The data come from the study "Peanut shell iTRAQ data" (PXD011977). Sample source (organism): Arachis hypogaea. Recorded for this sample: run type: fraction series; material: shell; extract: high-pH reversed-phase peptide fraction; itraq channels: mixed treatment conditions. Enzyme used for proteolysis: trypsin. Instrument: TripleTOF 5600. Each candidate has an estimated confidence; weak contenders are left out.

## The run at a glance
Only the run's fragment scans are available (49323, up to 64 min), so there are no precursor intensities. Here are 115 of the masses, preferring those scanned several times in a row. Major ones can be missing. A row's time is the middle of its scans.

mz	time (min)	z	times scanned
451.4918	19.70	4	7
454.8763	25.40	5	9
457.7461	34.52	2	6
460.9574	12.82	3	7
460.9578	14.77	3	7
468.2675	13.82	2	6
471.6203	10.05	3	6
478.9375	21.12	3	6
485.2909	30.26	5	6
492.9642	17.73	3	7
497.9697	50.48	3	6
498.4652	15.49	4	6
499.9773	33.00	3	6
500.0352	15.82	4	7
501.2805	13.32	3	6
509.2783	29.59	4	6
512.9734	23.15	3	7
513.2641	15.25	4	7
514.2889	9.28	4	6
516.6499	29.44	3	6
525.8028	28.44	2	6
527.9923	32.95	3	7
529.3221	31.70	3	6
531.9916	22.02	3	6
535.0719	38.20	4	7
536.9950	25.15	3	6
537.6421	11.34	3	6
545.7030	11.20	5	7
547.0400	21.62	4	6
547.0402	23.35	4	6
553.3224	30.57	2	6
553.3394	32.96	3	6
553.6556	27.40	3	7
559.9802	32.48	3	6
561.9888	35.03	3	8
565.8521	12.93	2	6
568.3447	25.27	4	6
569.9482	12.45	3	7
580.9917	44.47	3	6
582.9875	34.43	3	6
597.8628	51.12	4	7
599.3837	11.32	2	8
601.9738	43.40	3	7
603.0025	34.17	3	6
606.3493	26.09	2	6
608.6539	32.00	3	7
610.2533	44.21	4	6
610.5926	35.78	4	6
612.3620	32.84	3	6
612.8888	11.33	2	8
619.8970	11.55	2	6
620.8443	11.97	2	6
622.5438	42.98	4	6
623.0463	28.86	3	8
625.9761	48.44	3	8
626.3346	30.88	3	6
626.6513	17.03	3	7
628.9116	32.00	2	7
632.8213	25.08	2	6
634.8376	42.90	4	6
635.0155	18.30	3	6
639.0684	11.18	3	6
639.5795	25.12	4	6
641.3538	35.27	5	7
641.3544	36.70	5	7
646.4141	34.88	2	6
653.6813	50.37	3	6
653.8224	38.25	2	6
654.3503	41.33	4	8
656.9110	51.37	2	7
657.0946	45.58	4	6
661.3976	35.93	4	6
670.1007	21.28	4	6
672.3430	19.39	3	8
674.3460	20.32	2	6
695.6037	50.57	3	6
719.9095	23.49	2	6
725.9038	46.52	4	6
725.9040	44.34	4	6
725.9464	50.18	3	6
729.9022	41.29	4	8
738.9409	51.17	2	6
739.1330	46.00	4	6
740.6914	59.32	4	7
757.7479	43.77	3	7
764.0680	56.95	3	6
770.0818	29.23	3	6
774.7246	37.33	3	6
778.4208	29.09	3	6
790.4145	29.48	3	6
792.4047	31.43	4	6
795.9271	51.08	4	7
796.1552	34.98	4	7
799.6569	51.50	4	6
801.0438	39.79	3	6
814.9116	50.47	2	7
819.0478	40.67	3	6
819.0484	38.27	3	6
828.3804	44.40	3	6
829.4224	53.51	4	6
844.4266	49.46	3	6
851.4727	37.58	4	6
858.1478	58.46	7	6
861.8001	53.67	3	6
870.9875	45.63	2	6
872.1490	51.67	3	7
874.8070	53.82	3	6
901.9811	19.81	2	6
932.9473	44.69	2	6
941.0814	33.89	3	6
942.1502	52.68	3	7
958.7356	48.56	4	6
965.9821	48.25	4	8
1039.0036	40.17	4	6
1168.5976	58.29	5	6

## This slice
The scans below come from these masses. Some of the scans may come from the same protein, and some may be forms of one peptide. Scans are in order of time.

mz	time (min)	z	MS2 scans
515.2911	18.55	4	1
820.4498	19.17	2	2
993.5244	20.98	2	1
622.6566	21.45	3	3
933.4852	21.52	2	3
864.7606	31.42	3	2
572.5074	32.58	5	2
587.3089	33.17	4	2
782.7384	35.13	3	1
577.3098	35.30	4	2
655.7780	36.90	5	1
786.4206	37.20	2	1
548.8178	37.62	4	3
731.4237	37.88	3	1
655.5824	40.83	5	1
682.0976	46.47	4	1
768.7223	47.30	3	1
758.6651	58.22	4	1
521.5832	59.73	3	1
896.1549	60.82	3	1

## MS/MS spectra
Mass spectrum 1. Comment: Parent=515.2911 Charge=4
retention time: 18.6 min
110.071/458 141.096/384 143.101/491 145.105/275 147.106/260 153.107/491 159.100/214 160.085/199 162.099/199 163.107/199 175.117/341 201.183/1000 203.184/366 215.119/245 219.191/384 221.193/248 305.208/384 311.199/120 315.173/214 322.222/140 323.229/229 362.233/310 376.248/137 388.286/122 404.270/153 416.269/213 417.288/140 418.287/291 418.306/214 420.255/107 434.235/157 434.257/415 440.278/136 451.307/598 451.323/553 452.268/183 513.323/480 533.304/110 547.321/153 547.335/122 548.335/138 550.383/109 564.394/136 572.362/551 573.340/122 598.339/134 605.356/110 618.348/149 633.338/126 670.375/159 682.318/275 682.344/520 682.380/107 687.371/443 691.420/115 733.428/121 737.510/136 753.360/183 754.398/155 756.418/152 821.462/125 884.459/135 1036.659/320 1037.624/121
Candidate peptides:
1. [+304.2054]-FDDAVSK[+304.2054]N[+0.9840]GVGLAR (35%)
Fragment annotation: [(175.12, "y1"), (416.27, "y4"), (572.36, "y6"), (682.34, "b3"), (687.37, "y7"), (753.36, "b4")]

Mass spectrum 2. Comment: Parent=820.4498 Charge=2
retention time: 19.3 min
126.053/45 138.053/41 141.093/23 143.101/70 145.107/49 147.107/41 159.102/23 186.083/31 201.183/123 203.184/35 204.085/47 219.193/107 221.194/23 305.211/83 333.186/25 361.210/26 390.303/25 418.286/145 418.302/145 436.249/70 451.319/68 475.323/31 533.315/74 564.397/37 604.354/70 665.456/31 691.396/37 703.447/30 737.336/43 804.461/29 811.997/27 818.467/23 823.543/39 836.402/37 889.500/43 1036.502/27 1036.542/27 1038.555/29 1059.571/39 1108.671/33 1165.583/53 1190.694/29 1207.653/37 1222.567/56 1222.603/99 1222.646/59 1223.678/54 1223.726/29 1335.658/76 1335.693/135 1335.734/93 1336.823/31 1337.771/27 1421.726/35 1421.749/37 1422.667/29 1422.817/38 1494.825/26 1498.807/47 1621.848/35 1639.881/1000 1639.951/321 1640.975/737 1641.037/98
Candidate peptides:
1. [+304.2054]-LGESLVSTSEGTR (90%)
Fragment annotation: [(305.21, "cleaved tag"), (333.19, "y3"), (390.30, "a1"), (418.30, "b1"), (475.32, "b2"), (604.35, "b3"), (691.40, "b4"), (737.34, "y7"), (804.46, "b5"), (836.40, "y8"), (1036.54, "y10"), (1165.58, "y11"), (1222.60, "y12"), (1639.88, "prec")]

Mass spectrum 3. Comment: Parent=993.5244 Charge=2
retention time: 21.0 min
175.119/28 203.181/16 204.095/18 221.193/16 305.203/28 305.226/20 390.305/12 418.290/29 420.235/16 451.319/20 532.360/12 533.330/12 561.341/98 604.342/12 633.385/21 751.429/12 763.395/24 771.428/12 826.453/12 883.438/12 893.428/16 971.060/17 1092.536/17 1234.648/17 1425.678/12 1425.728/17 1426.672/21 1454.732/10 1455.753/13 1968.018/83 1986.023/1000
Candidate peptides:
1. [+304.2054]-LNTSSSSLESDSSLVR (90%)
Fragment annotation: [(175.12, "y1"), (390.31, "a1"), (418.29, "b1"), (561.34, "y5"), (633.39, "b3"), (763.40, "y7"), (1092.54, "y10"), (1425.68, "b11"), (1426.67, "b11 isotope"), (1986.02, "prec")]

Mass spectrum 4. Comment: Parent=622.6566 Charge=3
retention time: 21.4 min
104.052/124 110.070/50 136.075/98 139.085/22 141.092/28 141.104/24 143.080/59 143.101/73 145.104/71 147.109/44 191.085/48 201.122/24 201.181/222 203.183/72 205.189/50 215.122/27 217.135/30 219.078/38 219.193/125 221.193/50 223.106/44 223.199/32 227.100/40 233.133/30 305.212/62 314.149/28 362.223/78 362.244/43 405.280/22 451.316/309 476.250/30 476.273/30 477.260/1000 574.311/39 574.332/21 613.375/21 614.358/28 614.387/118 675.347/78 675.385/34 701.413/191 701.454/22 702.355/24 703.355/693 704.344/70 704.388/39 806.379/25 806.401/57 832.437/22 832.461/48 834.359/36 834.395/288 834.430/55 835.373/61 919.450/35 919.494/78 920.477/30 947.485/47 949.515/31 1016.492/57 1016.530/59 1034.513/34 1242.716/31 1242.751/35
Candidate peptides:
1. [+304.2054]-GDPEMISMSYK[+304.2054] (99%)
Fragment annotation: [(104.05, "Imm-M"), (136.08, "Imm-Y"), (191.09, "SM-CO internal"), (201.12, "IS internal"), (219.08, "SM internal"), (227.10, "PE internal"), (305.21, "cleaved tag"), (451.32, "y1"), (477.26, "b2"), (574.31, "b3"), (614.39, "y2"), (701.41, "y3"), (703.36, "b4"), (806.40, "a5"), (832.46, "y4"), (834.40, "b5"), (919.49, "y5"), (947.49, "b6"), (1016.49, "b7-H2O"), (1034.51, "b7")]

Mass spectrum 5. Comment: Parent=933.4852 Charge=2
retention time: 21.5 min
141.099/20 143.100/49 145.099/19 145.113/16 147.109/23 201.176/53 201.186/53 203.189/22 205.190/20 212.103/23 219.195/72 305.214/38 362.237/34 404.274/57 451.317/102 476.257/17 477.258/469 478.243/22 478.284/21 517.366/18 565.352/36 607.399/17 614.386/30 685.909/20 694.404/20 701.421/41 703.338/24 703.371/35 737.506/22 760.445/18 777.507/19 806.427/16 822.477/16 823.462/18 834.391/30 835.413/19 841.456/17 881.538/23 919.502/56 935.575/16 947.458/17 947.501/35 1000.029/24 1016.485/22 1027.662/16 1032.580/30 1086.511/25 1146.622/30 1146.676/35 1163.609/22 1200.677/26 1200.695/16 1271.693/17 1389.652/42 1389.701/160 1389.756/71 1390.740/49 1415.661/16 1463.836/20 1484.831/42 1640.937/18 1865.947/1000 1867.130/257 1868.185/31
Same neutral mass as scan 4, at another charge and at about the same time. Shared peaks include scan 4's b2, b4, b5, b6, y1, y2, y3 and y5.
Candidate peptides:
1. [+304.2054]-GDPEMISMSYK[+304.2054] (99%)
Fragment annotation: [(305.21, "cleaved tag"), (362.24, "b1"), (451.32, "y1"), (477.26, "b2"), (614.39, "y2"), (701.42, "y3"), (703.37, "b4"), (834.39, "b5"), (919.50, "y5"), (947.50, "b6"), (1016.49, "b7-H2O"), (1032.58, "y6"), (1163.61, "y7"), (1389.70, "y9"), (1415.66, "b10")]

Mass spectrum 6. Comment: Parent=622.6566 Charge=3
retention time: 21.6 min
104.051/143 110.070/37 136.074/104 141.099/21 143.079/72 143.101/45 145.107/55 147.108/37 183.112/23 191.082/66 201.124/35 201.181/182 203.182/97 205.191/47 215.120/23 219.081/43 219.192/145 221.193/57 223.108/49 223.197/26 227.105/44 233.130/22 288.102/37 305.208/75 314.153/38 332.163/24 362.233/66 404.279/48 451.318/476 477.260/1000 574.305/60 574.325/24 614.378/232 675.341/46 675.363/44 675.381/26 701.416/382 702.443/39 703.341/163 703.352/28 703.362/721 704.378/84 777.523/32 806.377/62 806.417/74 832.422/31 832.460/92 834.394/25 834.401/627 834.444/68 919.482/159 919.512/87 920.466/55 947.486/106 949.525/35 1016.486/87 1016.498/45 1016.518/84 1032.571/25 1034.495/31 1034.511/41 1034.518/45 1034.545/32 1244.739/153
Same precursor as scan 4 and at about the same time. Recurring here: that scan's b5, b6, b7, y1, y2, y3, y4 and y5.
Candidate peptides:
1. [+304.2054]-GDPEMISMSYK[+304.2054] (99%)
Fragment annotation: [(104.05, "Imm-M"), (136.07, "Imm-Y"), (183.11, "IS-H2O internal"), (191.08, "SM-CO internal"), (201.12, "IS internal"), (219.08, "SM internal"), (314.15, "MIS-H2O internal"), (332.16, "MIS internal"), (362.23, "b1"), (451.32, "y1"), (477.26, "b2"), (574.31, "b3"), (614.38, "y2"), (675.36, "a4"), (701.42, "y3"), (703.35, "b4"), (832.46, "y4"), (834.39, "b5"), (919.48, "y5"), (947.49, "b6"), (1016.50, "b7-H2O"), (1032.57, "y6"), (1034.51, "b7")]

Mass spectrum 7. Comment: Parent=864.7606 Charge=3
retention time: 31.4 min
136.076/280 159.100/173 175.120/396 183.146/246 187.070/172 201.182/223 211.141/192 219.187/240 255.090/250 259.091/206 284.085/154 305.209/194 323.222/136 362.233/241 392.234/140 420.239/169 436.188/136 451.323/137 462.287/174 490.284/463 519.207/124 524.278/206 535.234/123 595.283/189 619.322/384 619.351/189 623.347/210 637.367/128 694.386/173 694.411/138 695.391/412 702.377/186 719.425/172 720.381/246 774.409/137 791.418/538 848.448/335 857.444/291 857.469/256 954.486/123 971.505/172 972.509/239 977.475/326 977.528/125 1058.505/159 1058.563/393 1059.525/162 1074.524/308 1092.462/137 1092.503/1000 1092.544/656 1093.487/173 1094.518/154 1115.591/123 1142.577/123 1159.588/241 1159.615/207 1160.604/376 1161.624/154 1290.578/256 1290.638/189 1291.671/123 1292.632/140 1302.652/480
Candidate peptides:
1. [+304.2054]-GQETAGEDPLMTSNYAVSYVR (99%)
Fragment annotation: [(136.08, "Imm-Y"), (175.12, "y1"), (362.23, "b1"), (490.28, "b2"), (524.28, "y4"), (623.35, "y5"), (694.39, "y6"), (702.38, "b4-H2O"), (720.38, "b4"), (791.42, "b5"), (848.45, "b6"), (857.44, "y7"), (954.49, "y8-NH3"), (971.51, "y8"), (977.48, "b7"), (1092.50, "b8"), (1159.59, "y10"), (1290.64, "y11"), (1302.65, "b10")]

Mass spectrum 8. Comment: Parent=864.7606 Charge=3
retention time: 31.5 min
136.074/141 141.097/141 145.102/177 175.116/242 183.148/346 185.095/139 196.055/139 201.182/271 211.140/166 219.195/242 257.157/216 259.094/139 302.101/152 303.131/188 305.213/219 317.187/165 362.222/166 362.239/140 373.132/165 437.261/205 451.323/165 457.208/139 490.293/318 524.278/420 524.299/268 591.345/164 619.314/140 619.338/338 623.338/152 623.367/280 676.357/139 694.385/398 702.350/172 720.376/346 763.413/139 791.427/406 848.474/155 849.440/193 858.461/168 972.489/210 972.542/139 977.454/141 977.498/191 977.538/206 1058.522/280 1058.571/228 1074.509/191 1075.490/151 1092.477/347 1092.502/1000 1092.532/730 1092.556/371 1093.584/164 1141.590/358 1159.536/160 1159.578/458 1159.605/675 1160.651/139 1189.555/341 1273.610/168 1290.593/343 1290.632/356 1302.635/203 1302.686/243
Same precursor as scan 7 and at about the same time. Recurring here: scan 7's b7, b8, b10, y1, y4, y6, y10 and y11.
Candidate peptides:
1. [+304.2054]-GQETAGEDPLMTSNYAVSYVR (99%)
Fragment annotation: [(136.07, "Imm-Y"), (175.12, "y1"), (257.16, "y2-NH3"), (303.13, "TSN internal"), (305.21, "cleaved tag"), (362.24, "b1"), (373.13, "AGED internal"), (457.21, "DPLM internal"), (490.29, "b2"), (524.28, "y4"), (591.35, "a3"), (619.34, "b3"), (694.39, "y6"), (702.35, "y12^2"), (720.38, "b4"), (791.43, "b5"), (977.50, "b7"), (1058.52, "y9"), (1074.51, "b8-H2O"), (1075.49, "b8-NH3"), (1092.50, "b8"), (1159.58, "y10"), (1189.56, "b9"), (1273.61, "y11-NH3"), (1290.63, "y11"), (1302.64, "b10")]

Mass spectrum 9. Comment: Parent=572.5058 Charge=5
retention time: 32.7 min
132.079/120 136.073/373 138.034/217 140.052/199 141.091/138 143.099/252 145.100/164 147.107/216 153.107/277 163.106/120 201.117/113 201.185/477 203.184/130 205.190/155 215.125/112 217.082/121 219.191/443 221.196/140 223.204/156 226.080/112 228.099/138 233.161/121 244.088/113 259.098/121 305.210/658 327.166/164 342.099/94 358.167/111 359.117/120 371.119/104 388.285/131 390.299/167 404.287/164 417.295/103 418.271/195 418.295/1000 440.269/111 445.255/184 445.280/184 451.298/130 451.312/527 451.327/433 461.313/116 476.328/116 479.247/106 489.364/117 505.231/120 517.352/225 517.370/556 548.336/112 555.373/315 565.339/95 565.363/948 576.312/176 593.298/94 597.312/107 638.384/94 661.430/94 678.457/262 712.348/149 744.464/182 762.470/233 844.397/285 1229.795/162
Candidate peptides:
1. [+304.2054]-IVSGTVDQSDGAFLDENQLNK[+304.2054] (90%)
Fragment annotation: [(390.30, "a1"), (418.30, "b1"), (451.31, "y1"), (489.36, "a2"), (505.23, "FLDE internal"), (517.37, "b2"), (548.34, "y2-NH3"), (565.36, "y2"), (661.43, "b4"), (678.46, "y3"), (744.46, "b5-H2O"), (762.47, "b5")]

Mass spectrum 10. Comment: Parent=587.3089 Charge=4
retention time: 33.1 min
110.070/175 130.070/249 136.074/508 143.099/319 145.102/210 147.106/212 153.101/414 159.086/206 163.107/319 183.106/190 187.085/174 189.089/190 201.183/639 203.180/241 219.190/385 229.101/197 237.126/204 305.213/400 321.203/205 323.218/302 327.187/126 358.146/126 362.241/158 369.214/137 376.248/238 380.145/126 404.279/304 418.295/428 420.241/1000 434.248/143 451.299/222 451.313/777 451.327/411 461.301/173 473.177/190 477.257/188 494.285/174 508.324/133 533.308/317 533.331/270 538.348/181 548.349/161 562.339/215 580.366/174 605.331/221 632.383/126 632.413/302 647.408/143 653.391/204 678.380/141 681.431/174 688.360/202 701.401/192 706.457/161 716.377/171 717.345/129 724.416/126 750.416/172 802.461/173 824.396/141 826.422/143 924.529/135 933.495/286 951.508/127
Candidate peptides:
1. [+304.2054]-DLVSTMPMENGWTEK[+304.2054] (98%)
Fragment annotation: [(305.21, "cleaved tag"), (358.15, "PME internal"), (420.24, "b1"), (434.25, "y4^2"), (451.31, "y1"), (533.33, "b2"), (562.34, "y2-H2O"), (580.37, "y2"), (632.38, "b3"), (701.40, "b4-H2O"), (802.46, "b5-H2O"), (933.50, "b6-H2O"), (951.51, "b6")]

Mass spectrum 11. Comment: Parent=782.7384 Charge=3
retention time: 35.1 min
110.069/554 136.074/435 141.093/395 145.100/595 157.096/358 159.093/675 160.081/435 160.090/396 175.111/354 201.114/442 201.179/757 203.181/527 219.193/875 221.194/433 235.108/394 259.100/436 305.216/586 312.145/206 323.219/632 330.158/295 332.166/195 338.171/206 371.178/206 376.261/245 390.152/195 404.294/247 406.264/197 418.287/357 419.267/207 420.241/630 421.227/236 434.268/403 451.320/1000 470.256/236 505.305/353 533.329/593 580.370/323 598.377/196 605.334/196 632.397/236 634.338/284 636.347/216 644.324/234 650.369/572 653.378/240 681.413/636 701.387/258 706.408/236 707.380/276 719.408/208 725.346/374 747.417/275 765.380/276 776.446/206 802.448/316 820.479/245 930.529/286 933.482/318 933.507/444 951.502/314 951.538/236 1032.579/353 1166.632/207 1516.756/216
The same neutral mass as scan 10, in a different charge state, but 2 min later. The peaks in common include scan 10's b1, b2, b3, y1 and y2.
Candidate peptides:
1. [+304.2054]-DLVSTMPMENGWTEK[+304.2054] (99%)
Fragment annotation: [(159.09, "Imm-W"), (305.22, "cleaved tag"), (420.24, "b1"), (451.32, "y1"), (533.33, "b2"), (580.37, "y2"), (632.40, "b3"), (681.41, "y3"), (820.48, "b5"), (933.51, "b6-H2O")]

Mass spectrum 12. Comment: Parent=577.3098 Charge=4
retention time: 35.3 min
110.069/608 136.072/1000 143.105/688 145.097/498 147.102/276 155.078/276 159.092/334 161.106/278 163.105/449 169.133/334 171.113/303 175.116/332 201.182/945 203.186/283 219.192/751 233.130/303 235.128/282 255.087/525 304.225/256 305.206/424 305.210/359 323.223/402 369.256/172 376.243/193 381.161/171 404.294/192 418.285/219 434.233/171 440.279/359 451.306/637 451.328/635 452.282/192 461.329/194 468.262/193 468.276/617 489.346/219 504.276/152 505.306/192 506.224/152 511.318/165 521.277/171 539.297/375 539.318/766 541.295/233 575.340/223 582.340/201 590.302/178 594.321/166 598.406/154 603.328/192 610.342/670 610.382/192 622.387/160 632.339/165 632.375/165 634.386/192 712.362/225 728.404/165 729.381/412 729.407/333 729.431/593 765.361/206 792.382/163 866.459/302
Candidate peptides:
1. [+304.2054]-YAALGAPTLYDHPGPVFGR (90%)
Fragment annotation: [(110.07, "Imm-H"), (175.12, "y1"), (305.21, "cleaved tag"), (440.28, "a1"), (468.28, "b1"), (511.32, "a2"), (539.32, "b2"), (575.34, "y5"), (610.34, "b3"), (729.41, "y7"), (866.46, "y8")]

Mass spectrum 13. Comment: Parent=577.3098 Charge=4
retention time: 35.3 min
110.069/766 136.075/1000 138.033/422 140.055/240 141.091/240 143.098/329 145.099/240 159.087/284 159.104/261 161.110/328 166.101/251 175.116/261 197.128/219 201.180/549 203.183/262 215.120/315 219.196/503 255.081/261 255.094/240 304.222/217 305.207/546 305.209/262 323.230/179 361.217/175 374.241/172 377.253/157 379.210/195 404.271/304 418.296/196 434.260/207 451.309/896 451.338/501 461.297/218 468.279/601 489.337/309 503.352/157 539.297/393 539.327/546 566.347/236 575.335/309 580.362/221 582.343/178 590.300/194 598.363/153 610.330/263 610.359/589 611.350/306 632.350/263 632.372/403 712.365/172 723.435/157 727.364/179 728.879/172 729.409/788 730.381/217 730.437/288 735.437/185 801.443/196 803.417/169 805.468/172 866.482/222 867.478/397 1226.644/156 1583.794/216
The same precursor as scan 12 and at about the same time. Shared peaks include scan 12's b1, y1, y5 and y7.
Candidate peptides:
1. [+304.2054]-YAALGAPTLYDHPGPVFGR (90%)
Fragment annotation: [(110.07, "Imm-H"), (136.08, "Imm-Y"), (175.12, "y1"), (379.21, "y3"), (468.28, "b1"), (575.34, "y5"), (610.36, "b3"), (632.35, "y6"), (712.37, "y7-NH3"), (723.44, "b4"), (729.41, "y7"), (1583.79, "y15")]

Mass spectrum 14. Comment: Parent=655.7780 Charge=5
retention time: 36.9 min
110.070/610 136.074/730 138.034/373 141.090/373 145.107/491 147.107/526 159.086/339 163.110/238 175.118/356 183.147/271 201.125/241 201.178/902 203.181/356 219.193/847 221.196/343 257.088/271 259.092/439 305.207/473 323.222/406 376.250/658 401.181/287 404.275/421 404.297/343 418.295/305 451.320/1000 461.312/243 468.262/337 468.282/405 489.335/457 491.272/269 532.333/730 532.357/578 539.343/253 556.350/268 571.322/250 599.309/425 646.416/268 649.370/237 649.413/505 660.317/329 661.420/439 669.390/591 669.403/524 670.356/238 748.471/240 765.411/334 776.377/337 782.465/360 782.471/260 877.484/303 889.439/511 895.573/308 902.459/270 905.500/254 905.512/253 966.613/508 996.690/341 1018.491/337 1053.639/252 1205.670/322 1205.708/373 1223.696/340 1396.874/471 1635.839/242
Candidate peptides:
1. [+304.2054]-VQHILASTSYN[+0.9840]GTTVVWDLK[+304.2054]K[+304.2054] picked at isotope +1 (75%)
2. [+304.2054]-VQHILASTSYNGTTVVWDLK[+304.2054]K[+304.2054] picked at isotope +2 (10%)
Fragment annotation, assuming the first: [(110.07, "Imm-H"), (136.07, "Imm-Y"), (401.18, "VWD internal"), (404.28, "b1"), (451.32, "y1"), (532.33, "b2"), (649.41, "y5^2"), (661.42, "DLK[+304.2054] internal"), (669.40, "b3"), (748.47, "y7^2"), (782.47, "b4"), (895.57, "b5"), (966.61, "b6"), (996.69, "y3"), (1053.64, "b7"), (1223.70, "b9-H2O"), (1396.87, "y6")]

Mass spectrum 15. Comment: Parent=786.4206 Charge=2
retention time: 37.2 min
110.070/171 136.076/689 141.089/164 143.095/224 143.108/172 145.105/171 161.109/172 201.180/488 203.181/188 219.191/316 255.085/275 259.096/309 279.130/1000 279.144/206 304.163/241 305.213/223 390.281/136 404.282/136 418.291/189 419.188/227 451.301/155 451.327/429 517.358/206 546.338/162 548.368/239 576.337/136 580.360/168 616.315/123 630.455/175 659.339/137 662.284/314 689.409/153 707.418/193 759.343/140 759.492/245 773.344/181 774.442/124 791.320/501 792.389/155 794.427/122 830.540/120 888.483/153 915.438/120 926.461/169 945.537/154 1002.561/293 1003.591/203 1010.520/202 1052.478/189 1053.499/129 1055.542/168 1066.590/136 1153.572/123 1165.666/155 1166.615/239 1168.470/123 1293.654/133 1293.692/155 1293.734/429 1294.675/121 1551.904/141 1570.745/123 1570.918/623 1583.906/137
Candidate peptides:
1. [+304.2054]-IVLEADGYQPY (99%)
Fragment annotation: [(136.08, "Imm-Y"), (279.13, "y2"), (418.29, "b1"), (517.36, "b2"), (630.46, "b3"), (759.49, "b4"), (830.54, "b5"), (945.54, "b6"), (1002.56, "b7"), (1293.69, "b9")]

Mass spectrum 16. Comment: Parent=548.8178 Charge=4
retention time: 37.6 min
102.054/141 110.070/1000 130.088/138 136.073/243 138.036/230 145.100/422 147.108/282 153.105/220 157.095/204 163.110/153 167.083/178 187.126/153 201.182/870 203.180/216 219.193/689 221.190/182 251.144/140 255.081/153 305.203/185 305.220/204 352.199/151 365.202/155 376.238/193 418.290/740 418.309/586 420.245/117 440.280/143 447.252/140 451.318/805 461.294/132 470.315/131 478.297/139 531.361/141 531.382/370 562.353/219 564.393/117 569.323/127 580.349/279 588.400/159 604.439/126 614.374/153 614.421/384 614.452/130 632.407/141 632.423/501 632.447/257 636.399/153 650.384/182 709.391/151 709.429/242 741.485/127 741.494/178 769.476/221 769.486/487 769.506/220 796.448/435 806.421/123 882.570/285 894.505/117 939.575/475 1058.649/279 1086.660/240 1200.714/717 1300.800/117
Candidate peptides:
1. [+304.2054]-LLTHLGFNVPSEEK[+304.2054] (99%)
Fragment annotation: [(102.05, "Imm-E"), (110.07, "Imm-H"), (352.20, "LTH internal"), (376.24, "b4-H2O^2"), (418.29, "b1"), (447.25, "y5^2"), (451.32, "y1"), (461.29, "b6-H2O^2"), (531.38, "b2"), (562.35, "y2-H2O"), (580.35, "y2"), (604.44, "a3"), (614.42, "b3-H2O"), (632.42, "b3"), (650.38, "b9^2"), (709.39, "y3"), (741.49, "a4"), (769.49, "b4"), (796.45, "y4"), (882.57, "b5"), (939.58, "b6"), (1086.66, "b7"), (1200.71, "b8")]

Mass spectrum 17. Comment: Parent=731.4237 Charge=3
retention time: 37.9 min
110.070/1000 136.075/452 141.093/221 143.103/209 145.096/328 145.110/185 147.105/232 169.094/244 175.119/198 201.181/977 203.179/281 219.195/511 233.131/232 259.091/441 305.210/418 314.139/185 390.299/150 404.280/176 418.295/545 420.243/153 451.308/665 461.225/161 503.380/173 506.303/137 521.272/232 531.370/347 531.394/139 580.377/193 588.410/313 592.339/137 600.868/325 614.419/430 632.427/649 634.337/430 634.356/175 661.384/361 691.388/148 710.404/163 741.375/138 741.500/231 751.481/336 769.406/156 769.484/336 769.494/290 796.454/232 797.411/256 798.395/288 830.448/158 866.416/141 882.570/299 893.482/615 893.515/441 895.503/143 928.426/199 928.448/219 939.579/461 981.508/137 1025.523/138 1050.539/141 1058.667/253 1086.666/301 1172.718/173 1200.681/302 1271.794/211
The same neutral mass as scan 16, in a different charge state and at about the same time. Recurring here: scan 16's b1, b3, b4, b5, b6 and b7.
Candidate peptides:
1. [+304.2054]-LLTHLGFNVPSEEK[+304.2054] (99%)
Fragment annotation: [(110.07, "Imm-H"), (305.21, "cleaved tag"), (390.30, "a1"), (418.30, "b1"), (503.38, "a2"), (592.34, "b8-NH3^2"), (614.42, "b3-H2O"), (632.43, "b3"), (691.39, "y3-H2O"), (751.48, "b4-H2O"), (769.48, "b4"), (882.57, "b5"), (893.48, "y5"), (939.58, "b6"), (1058.67, "a7"), (1086.67, "b7"), (1200.68, "b8")]

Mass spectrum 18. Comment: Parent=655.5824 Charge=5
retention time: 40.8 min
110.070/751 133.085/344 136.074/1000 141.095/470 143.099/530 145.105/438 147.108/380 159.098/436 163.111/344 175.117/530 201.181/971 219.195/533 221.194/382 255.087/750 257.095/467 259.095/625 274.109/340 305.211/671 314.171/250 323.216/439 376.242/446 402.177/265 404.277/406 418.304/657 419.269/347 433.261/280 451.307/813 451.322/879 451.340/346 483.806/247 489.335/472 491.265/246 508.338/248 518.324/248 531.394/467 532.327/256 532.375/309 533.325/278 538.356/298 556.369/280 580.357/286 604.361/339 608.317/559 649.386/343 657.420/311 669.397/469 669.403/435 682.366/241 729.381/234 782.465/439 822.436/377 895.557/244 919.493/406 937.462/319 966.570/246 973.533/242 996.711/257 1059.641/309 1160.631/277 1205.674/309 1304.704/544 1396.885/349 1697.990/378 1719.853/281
Candidate peptides:
1. [+304.2054]-VQHILASTSYNGTTVVWDLK[+304.2054]K[+304.2054] picked at isotope +1 (50%)
2. [+304.2054]-VQHILASTSYN[+0.9840]GTTVVWDLK[+304.2054]K[+304.2054] (40%)
Fragment annotation, assuming the first: [(110.07, "Imm-H"), (136.07, "Imm-Y"), (305.21, "cleaved tag"), (404.28, "b1"), (451.32, "y1"), (483.81, "b6^2"), (518.32, "b7-H2O^2"), (556.37, "y4^2"), (669.40, "b3"), (895.56, "b5"), (996.71, "y3"), (1396.89, "y6")]

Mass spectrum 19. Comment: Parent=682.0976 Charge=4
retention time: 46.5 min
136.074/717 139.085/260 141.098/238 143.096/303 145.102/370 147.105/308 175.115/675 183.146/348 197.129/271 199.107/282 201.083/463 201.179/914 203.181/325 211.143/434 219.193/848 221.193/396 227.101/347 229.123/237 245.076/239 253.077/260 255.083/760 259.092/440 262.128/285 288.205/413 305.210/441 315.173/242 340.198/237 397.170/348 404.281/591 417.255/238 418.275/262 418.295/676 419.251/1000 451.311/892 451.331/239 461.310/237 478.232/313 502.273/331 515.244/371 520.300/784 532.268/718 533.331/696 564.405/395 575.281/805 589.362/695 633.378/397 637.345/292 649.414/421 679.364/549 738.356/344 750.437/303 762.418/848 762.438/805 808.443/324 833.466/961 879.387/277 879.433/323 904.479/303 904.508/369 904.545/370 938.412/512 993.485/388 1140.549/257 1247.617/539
Candidate peptides:
1. [+304.2054]-LDFQSDEPELPLVAEYPSSER (90%)
Fragment annotation: [(136.07, "Imm-Y"), (305.21, "cleaved tag"), (418.30, "b1"), (478.23, "y4"), (533.33, "b2"), (575.28, "y5"), (738.36, "y6"), (808.44, "b4"), (938.41, "y8"), (993.49, "b6-NH3"), (1247.62, "y11")]

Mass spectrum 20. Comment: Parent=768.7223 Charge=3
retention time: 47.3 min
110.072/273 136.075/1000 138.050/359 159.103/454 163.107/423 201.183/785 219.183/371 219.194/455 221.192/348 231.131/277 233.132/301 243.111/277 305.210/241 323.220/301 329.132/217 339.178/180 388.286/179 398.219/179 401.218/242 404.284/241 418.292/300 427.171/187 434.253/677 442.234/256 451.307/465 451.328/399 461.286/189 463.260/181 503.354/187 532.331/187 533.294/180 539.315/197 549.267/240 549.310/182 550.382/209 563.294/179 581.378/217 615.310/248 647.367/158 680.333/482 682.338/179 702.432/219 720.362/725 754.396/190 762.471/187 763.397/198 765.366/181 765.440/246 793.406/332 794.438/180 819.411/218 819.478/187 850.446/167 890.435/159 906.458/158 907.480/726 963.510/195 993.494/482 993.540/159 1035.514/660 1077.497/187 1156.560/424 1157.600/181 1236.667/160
Candidate peptides:
1. [+304.2054]-EDMLNQLYSSVSAQSTAR (90%)
Fragment annotation: [(136.08, "Imm-Y"), (305.21, "cleaved tag"), (401.22, "y8-H2O^2"), (434.25, "b1"), (615.31, "y6-H2O"), (680.33, "b3"), (720.36, "y7"), (793.41, "b4"), (890.44, "b5-NH3"), (906.46, "y9"), (993.49, "y10"), (1035.51, "b6"), (1156.56, "y11")]

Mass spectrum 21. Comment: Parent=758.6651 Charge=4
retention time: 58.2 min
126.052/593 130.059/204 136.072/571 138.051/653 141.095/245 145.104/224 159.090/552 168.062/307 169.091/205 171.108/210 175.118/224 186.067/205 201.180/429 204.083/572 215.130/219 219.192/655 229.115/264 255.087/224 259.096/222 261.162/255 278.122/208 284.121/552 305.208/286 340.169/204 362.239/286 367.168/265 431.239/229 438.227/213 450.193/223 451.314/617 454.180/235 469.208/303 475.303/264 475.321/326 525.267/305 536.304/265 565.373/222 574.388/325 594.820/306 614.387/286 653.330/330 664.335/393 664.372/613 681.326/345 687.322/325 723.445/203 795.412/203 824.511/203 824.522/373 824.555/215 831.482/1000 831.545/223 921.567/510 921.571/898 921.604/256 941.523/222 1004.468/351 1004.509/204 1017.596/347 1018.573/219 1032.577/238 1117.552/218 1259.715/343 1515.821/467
Candidate peptides:
1. [+304.2054]-GLVEQWLEVEAYNFQPPIYK[+304.2054] (90%)
Fragment annotation: [(159.09, "Imm-W"), (362.24, "b1"), (451.31, "y1"), (475.32, "b2"), (574.39, "b3"), (614.39, "y2"), (824.52, "y4"), (831.48, "b5"), (921.57, "y5"), (1259.72, "b8")]

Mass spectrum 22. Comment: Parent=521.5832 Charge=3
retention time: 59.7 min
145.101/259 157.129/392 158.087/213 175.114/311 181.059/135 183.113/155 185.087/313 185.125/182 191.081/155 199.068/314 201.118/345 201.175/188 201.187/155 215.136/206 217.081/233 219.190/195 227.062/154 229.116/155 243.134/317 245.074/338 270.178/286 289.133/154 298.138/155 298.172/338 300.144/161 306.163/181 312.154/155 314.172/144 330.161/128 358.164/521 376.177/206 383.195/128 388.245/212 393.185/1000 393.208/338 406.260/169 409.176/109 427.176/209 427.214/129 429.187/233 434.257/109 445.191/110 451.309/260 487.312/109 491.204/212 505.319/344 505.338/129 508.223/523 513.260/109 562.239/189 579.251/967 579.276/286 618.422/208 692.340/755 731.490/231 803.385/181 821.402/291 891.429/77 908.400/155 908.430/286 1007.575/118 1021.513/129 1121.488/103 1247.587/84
Candidate peptides:
1. [+42.0106]-AAIEDLSELADSMR (99%)
Fragment annotation: [(185.09, "b2"), (270.18, "a3"), (289.13, "y2-NH3"), (298.17, "b3"), (306.16, "y2"), (312.15, "LSE-H2O internal"), (330.16, "LSE internal"), (393.19, "y3"), (427.21, "b4"), (445.19, "EDLS internal"), (508.22, "y4"), (562.24, "y5-NH3"), (579.25, "y5"), (692.34, "y6"), (803.39, "y7-H2O"), (908.40, "y8"), (1021.51, "y9")]

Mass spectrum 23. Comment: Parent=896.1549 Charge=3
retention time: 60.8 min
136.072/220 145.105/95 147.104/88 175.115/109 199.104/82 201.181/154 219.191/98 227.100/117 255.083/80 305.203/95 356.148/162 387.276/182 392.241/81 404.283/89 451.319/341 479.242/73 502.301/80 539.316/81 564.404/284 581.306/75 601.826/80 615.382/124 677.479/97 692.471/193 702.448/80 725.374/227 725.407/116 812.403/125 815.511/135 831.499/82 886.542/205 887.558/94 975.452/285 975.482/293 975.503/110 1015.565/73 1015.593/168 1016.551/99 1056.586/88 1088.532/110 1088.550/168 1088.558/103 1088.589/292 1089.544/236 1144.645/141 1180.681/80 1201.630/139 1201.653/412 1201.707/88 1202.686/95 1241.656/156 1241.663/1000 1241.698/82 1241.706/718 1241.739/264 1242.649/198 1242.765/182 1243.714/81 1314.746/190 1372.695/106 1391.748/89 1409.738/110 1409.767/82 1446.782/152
Candidate peptides:
1. [+304.2054]-SFAN[+0.9840]SYLLLMPEEASLLDLVR (98%)
Fragment annotation: [(356.15, "PEE internal"), (387.28, "y3"), (392.24, "b1"), (502.30, "y4"), (539.32, "b2"), (615.38, "y5"), (725.37, "b4"), (812.40, "b5"), (815.51, "y7"), (886.54, "y8"), (975.48, "b6"), (1015.57, "y9"), (1088.56, "b7"), (1201.63, "b8"), (1241.66, "y11"), (1314.75, "b9"), (1372.70, "y12")]

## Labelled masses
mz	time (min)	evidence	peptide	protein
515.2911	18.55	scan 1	[+304.2054]-FDDAVSK[+304.2054]N[+0.9840]GVGLAR (only a guess)	GS catalytic domain-containing protein (A0A445E722), if the peptide is right
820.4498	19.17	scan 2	[+304.2054]-LGESLVSTSEGTR	dynamin GTPase (A0A445C0J8)
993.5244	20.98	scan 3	[+304.2054]-LNTSSSSLESDSSLVR	GS catalytic domain-containing protein (A0A445E722)
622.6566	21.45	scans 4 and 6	[+304.2054]-GDPEMISMSYK[+304.2054]	Pyruvate kinase (A0A445D3V5)
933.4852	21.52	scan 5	[+304.2054]-GDPEMISMSYK[+304.2054]	Pyruvate kinase (A0A445D3V5)
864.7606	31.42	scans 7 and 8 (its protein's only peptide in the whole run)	[+304.2054]-GQETAGEDPLMTSNYAVSYVR	Fibronectin type III-like domain-containing protein (A0A445BTM1) (rests on one peptide)
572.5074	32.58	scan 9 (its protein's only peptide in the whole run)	[+304.2054]-IVSGTVDQSDGAFLDENQLNK[+304.2054]	Ferredoxin (A0A445E4Z6) (rests on one peptide)
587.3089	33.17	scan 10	[+304.2054]-DLVSTMPMENGWTEK[+304.2054]	Sulfotransferase domain-containing protein (A0A445ALX6)
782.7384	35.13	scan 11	[+304.2054]-DLVSTMPMENGWTEK[+304.2054]	Sulfotransferase domain-containing protein (A0A445ALX6)
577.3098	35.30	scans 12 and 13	[+304.2054]-YAALGAPTLYDHPGPVFGR	a variant or close relative of RRM domain-containing protein (A0A444ZAA2)
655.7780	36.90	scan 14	[+304.2054]-VQHILASTSYN[+0.9840]GTTVVWDLK[+304.2054]K[+304.2054] picked at isotope +1 (uncertain)	Sec16 Sec23-binding domain-containing protein (A0A445A6Z6)
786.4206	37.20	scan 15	[+304.2054]-IVLEADGYQPY	dynamin GTPase (A0A445C0J8)
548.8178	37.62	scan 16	[+304.2054]-LLTHLGFNVPSEEK[+304.2054]	Sec16 Sec23-binding domain-containing protein (A0A445A6Z6)
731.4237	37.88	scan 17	[+304.2054]-LLTHLGFNVPSEEK[+304.2054]	Sec16 Sec23-binding domain-containing protein (A0A445A6Z6)
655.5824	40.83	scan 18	[+304.2054]-VQHILASTSYNGTTVVWDLK[+304.2054]K[+304.2054] picked at isotope +1 (uncertain)	Sec16 Sec23-binding domain-containing protein (A0A445A6Z6)
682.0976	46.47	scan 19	[+304.2054]-LDFQSDEPELPLVAEYPSSER	Sec16 Sec23-binding domain-containing protein (A0A445A6Z6)
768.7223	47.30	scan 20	[+304.2054]-EDMLNQLYSSVSAQSTAR	dynamin GTPase (A0A445C0J8)
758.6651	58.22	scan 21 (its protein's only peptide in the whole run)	[+304.2054]-GLVEQWLEVEAYNFQPPIYK[+304.2054]	glutathione transferase (A0A444WZJ4) (rests on one peptide)
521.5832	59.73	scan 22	[+42.0106]-AAIEDLSELADSMR	dynamin GTPase (A0A445C0J8)
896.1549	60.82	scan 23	[+304.2054]-SFAN[+0.9840]SYLLLMPEEASLLDLVR	RRM domain-containing protein (A0A444ZAA2)

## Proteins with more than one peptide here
- Scans 2, 15, 20 and 22: 4 peptides of dynamin GTPase (Ahy_A08g040720, A0A445C0J8). These scans cover residues 2-15, 325-337, 394-404 and 856-873 of its 999 residues.
- Scans 12, 13 and 23: 2 peptides of RRM domain-containing protein (Ahy_B05g079566, A0A444ZAA2) or of its close relatives.
- Scans 14, 16, 17, 18 and 19: 3 peptides of Sec16 Sec23-binding domain-containing protein (Ahy_B03g067491, A0A445A6Z6). These scans cover residues 46-66, 184-204 and 460-473 of its 1115 residues.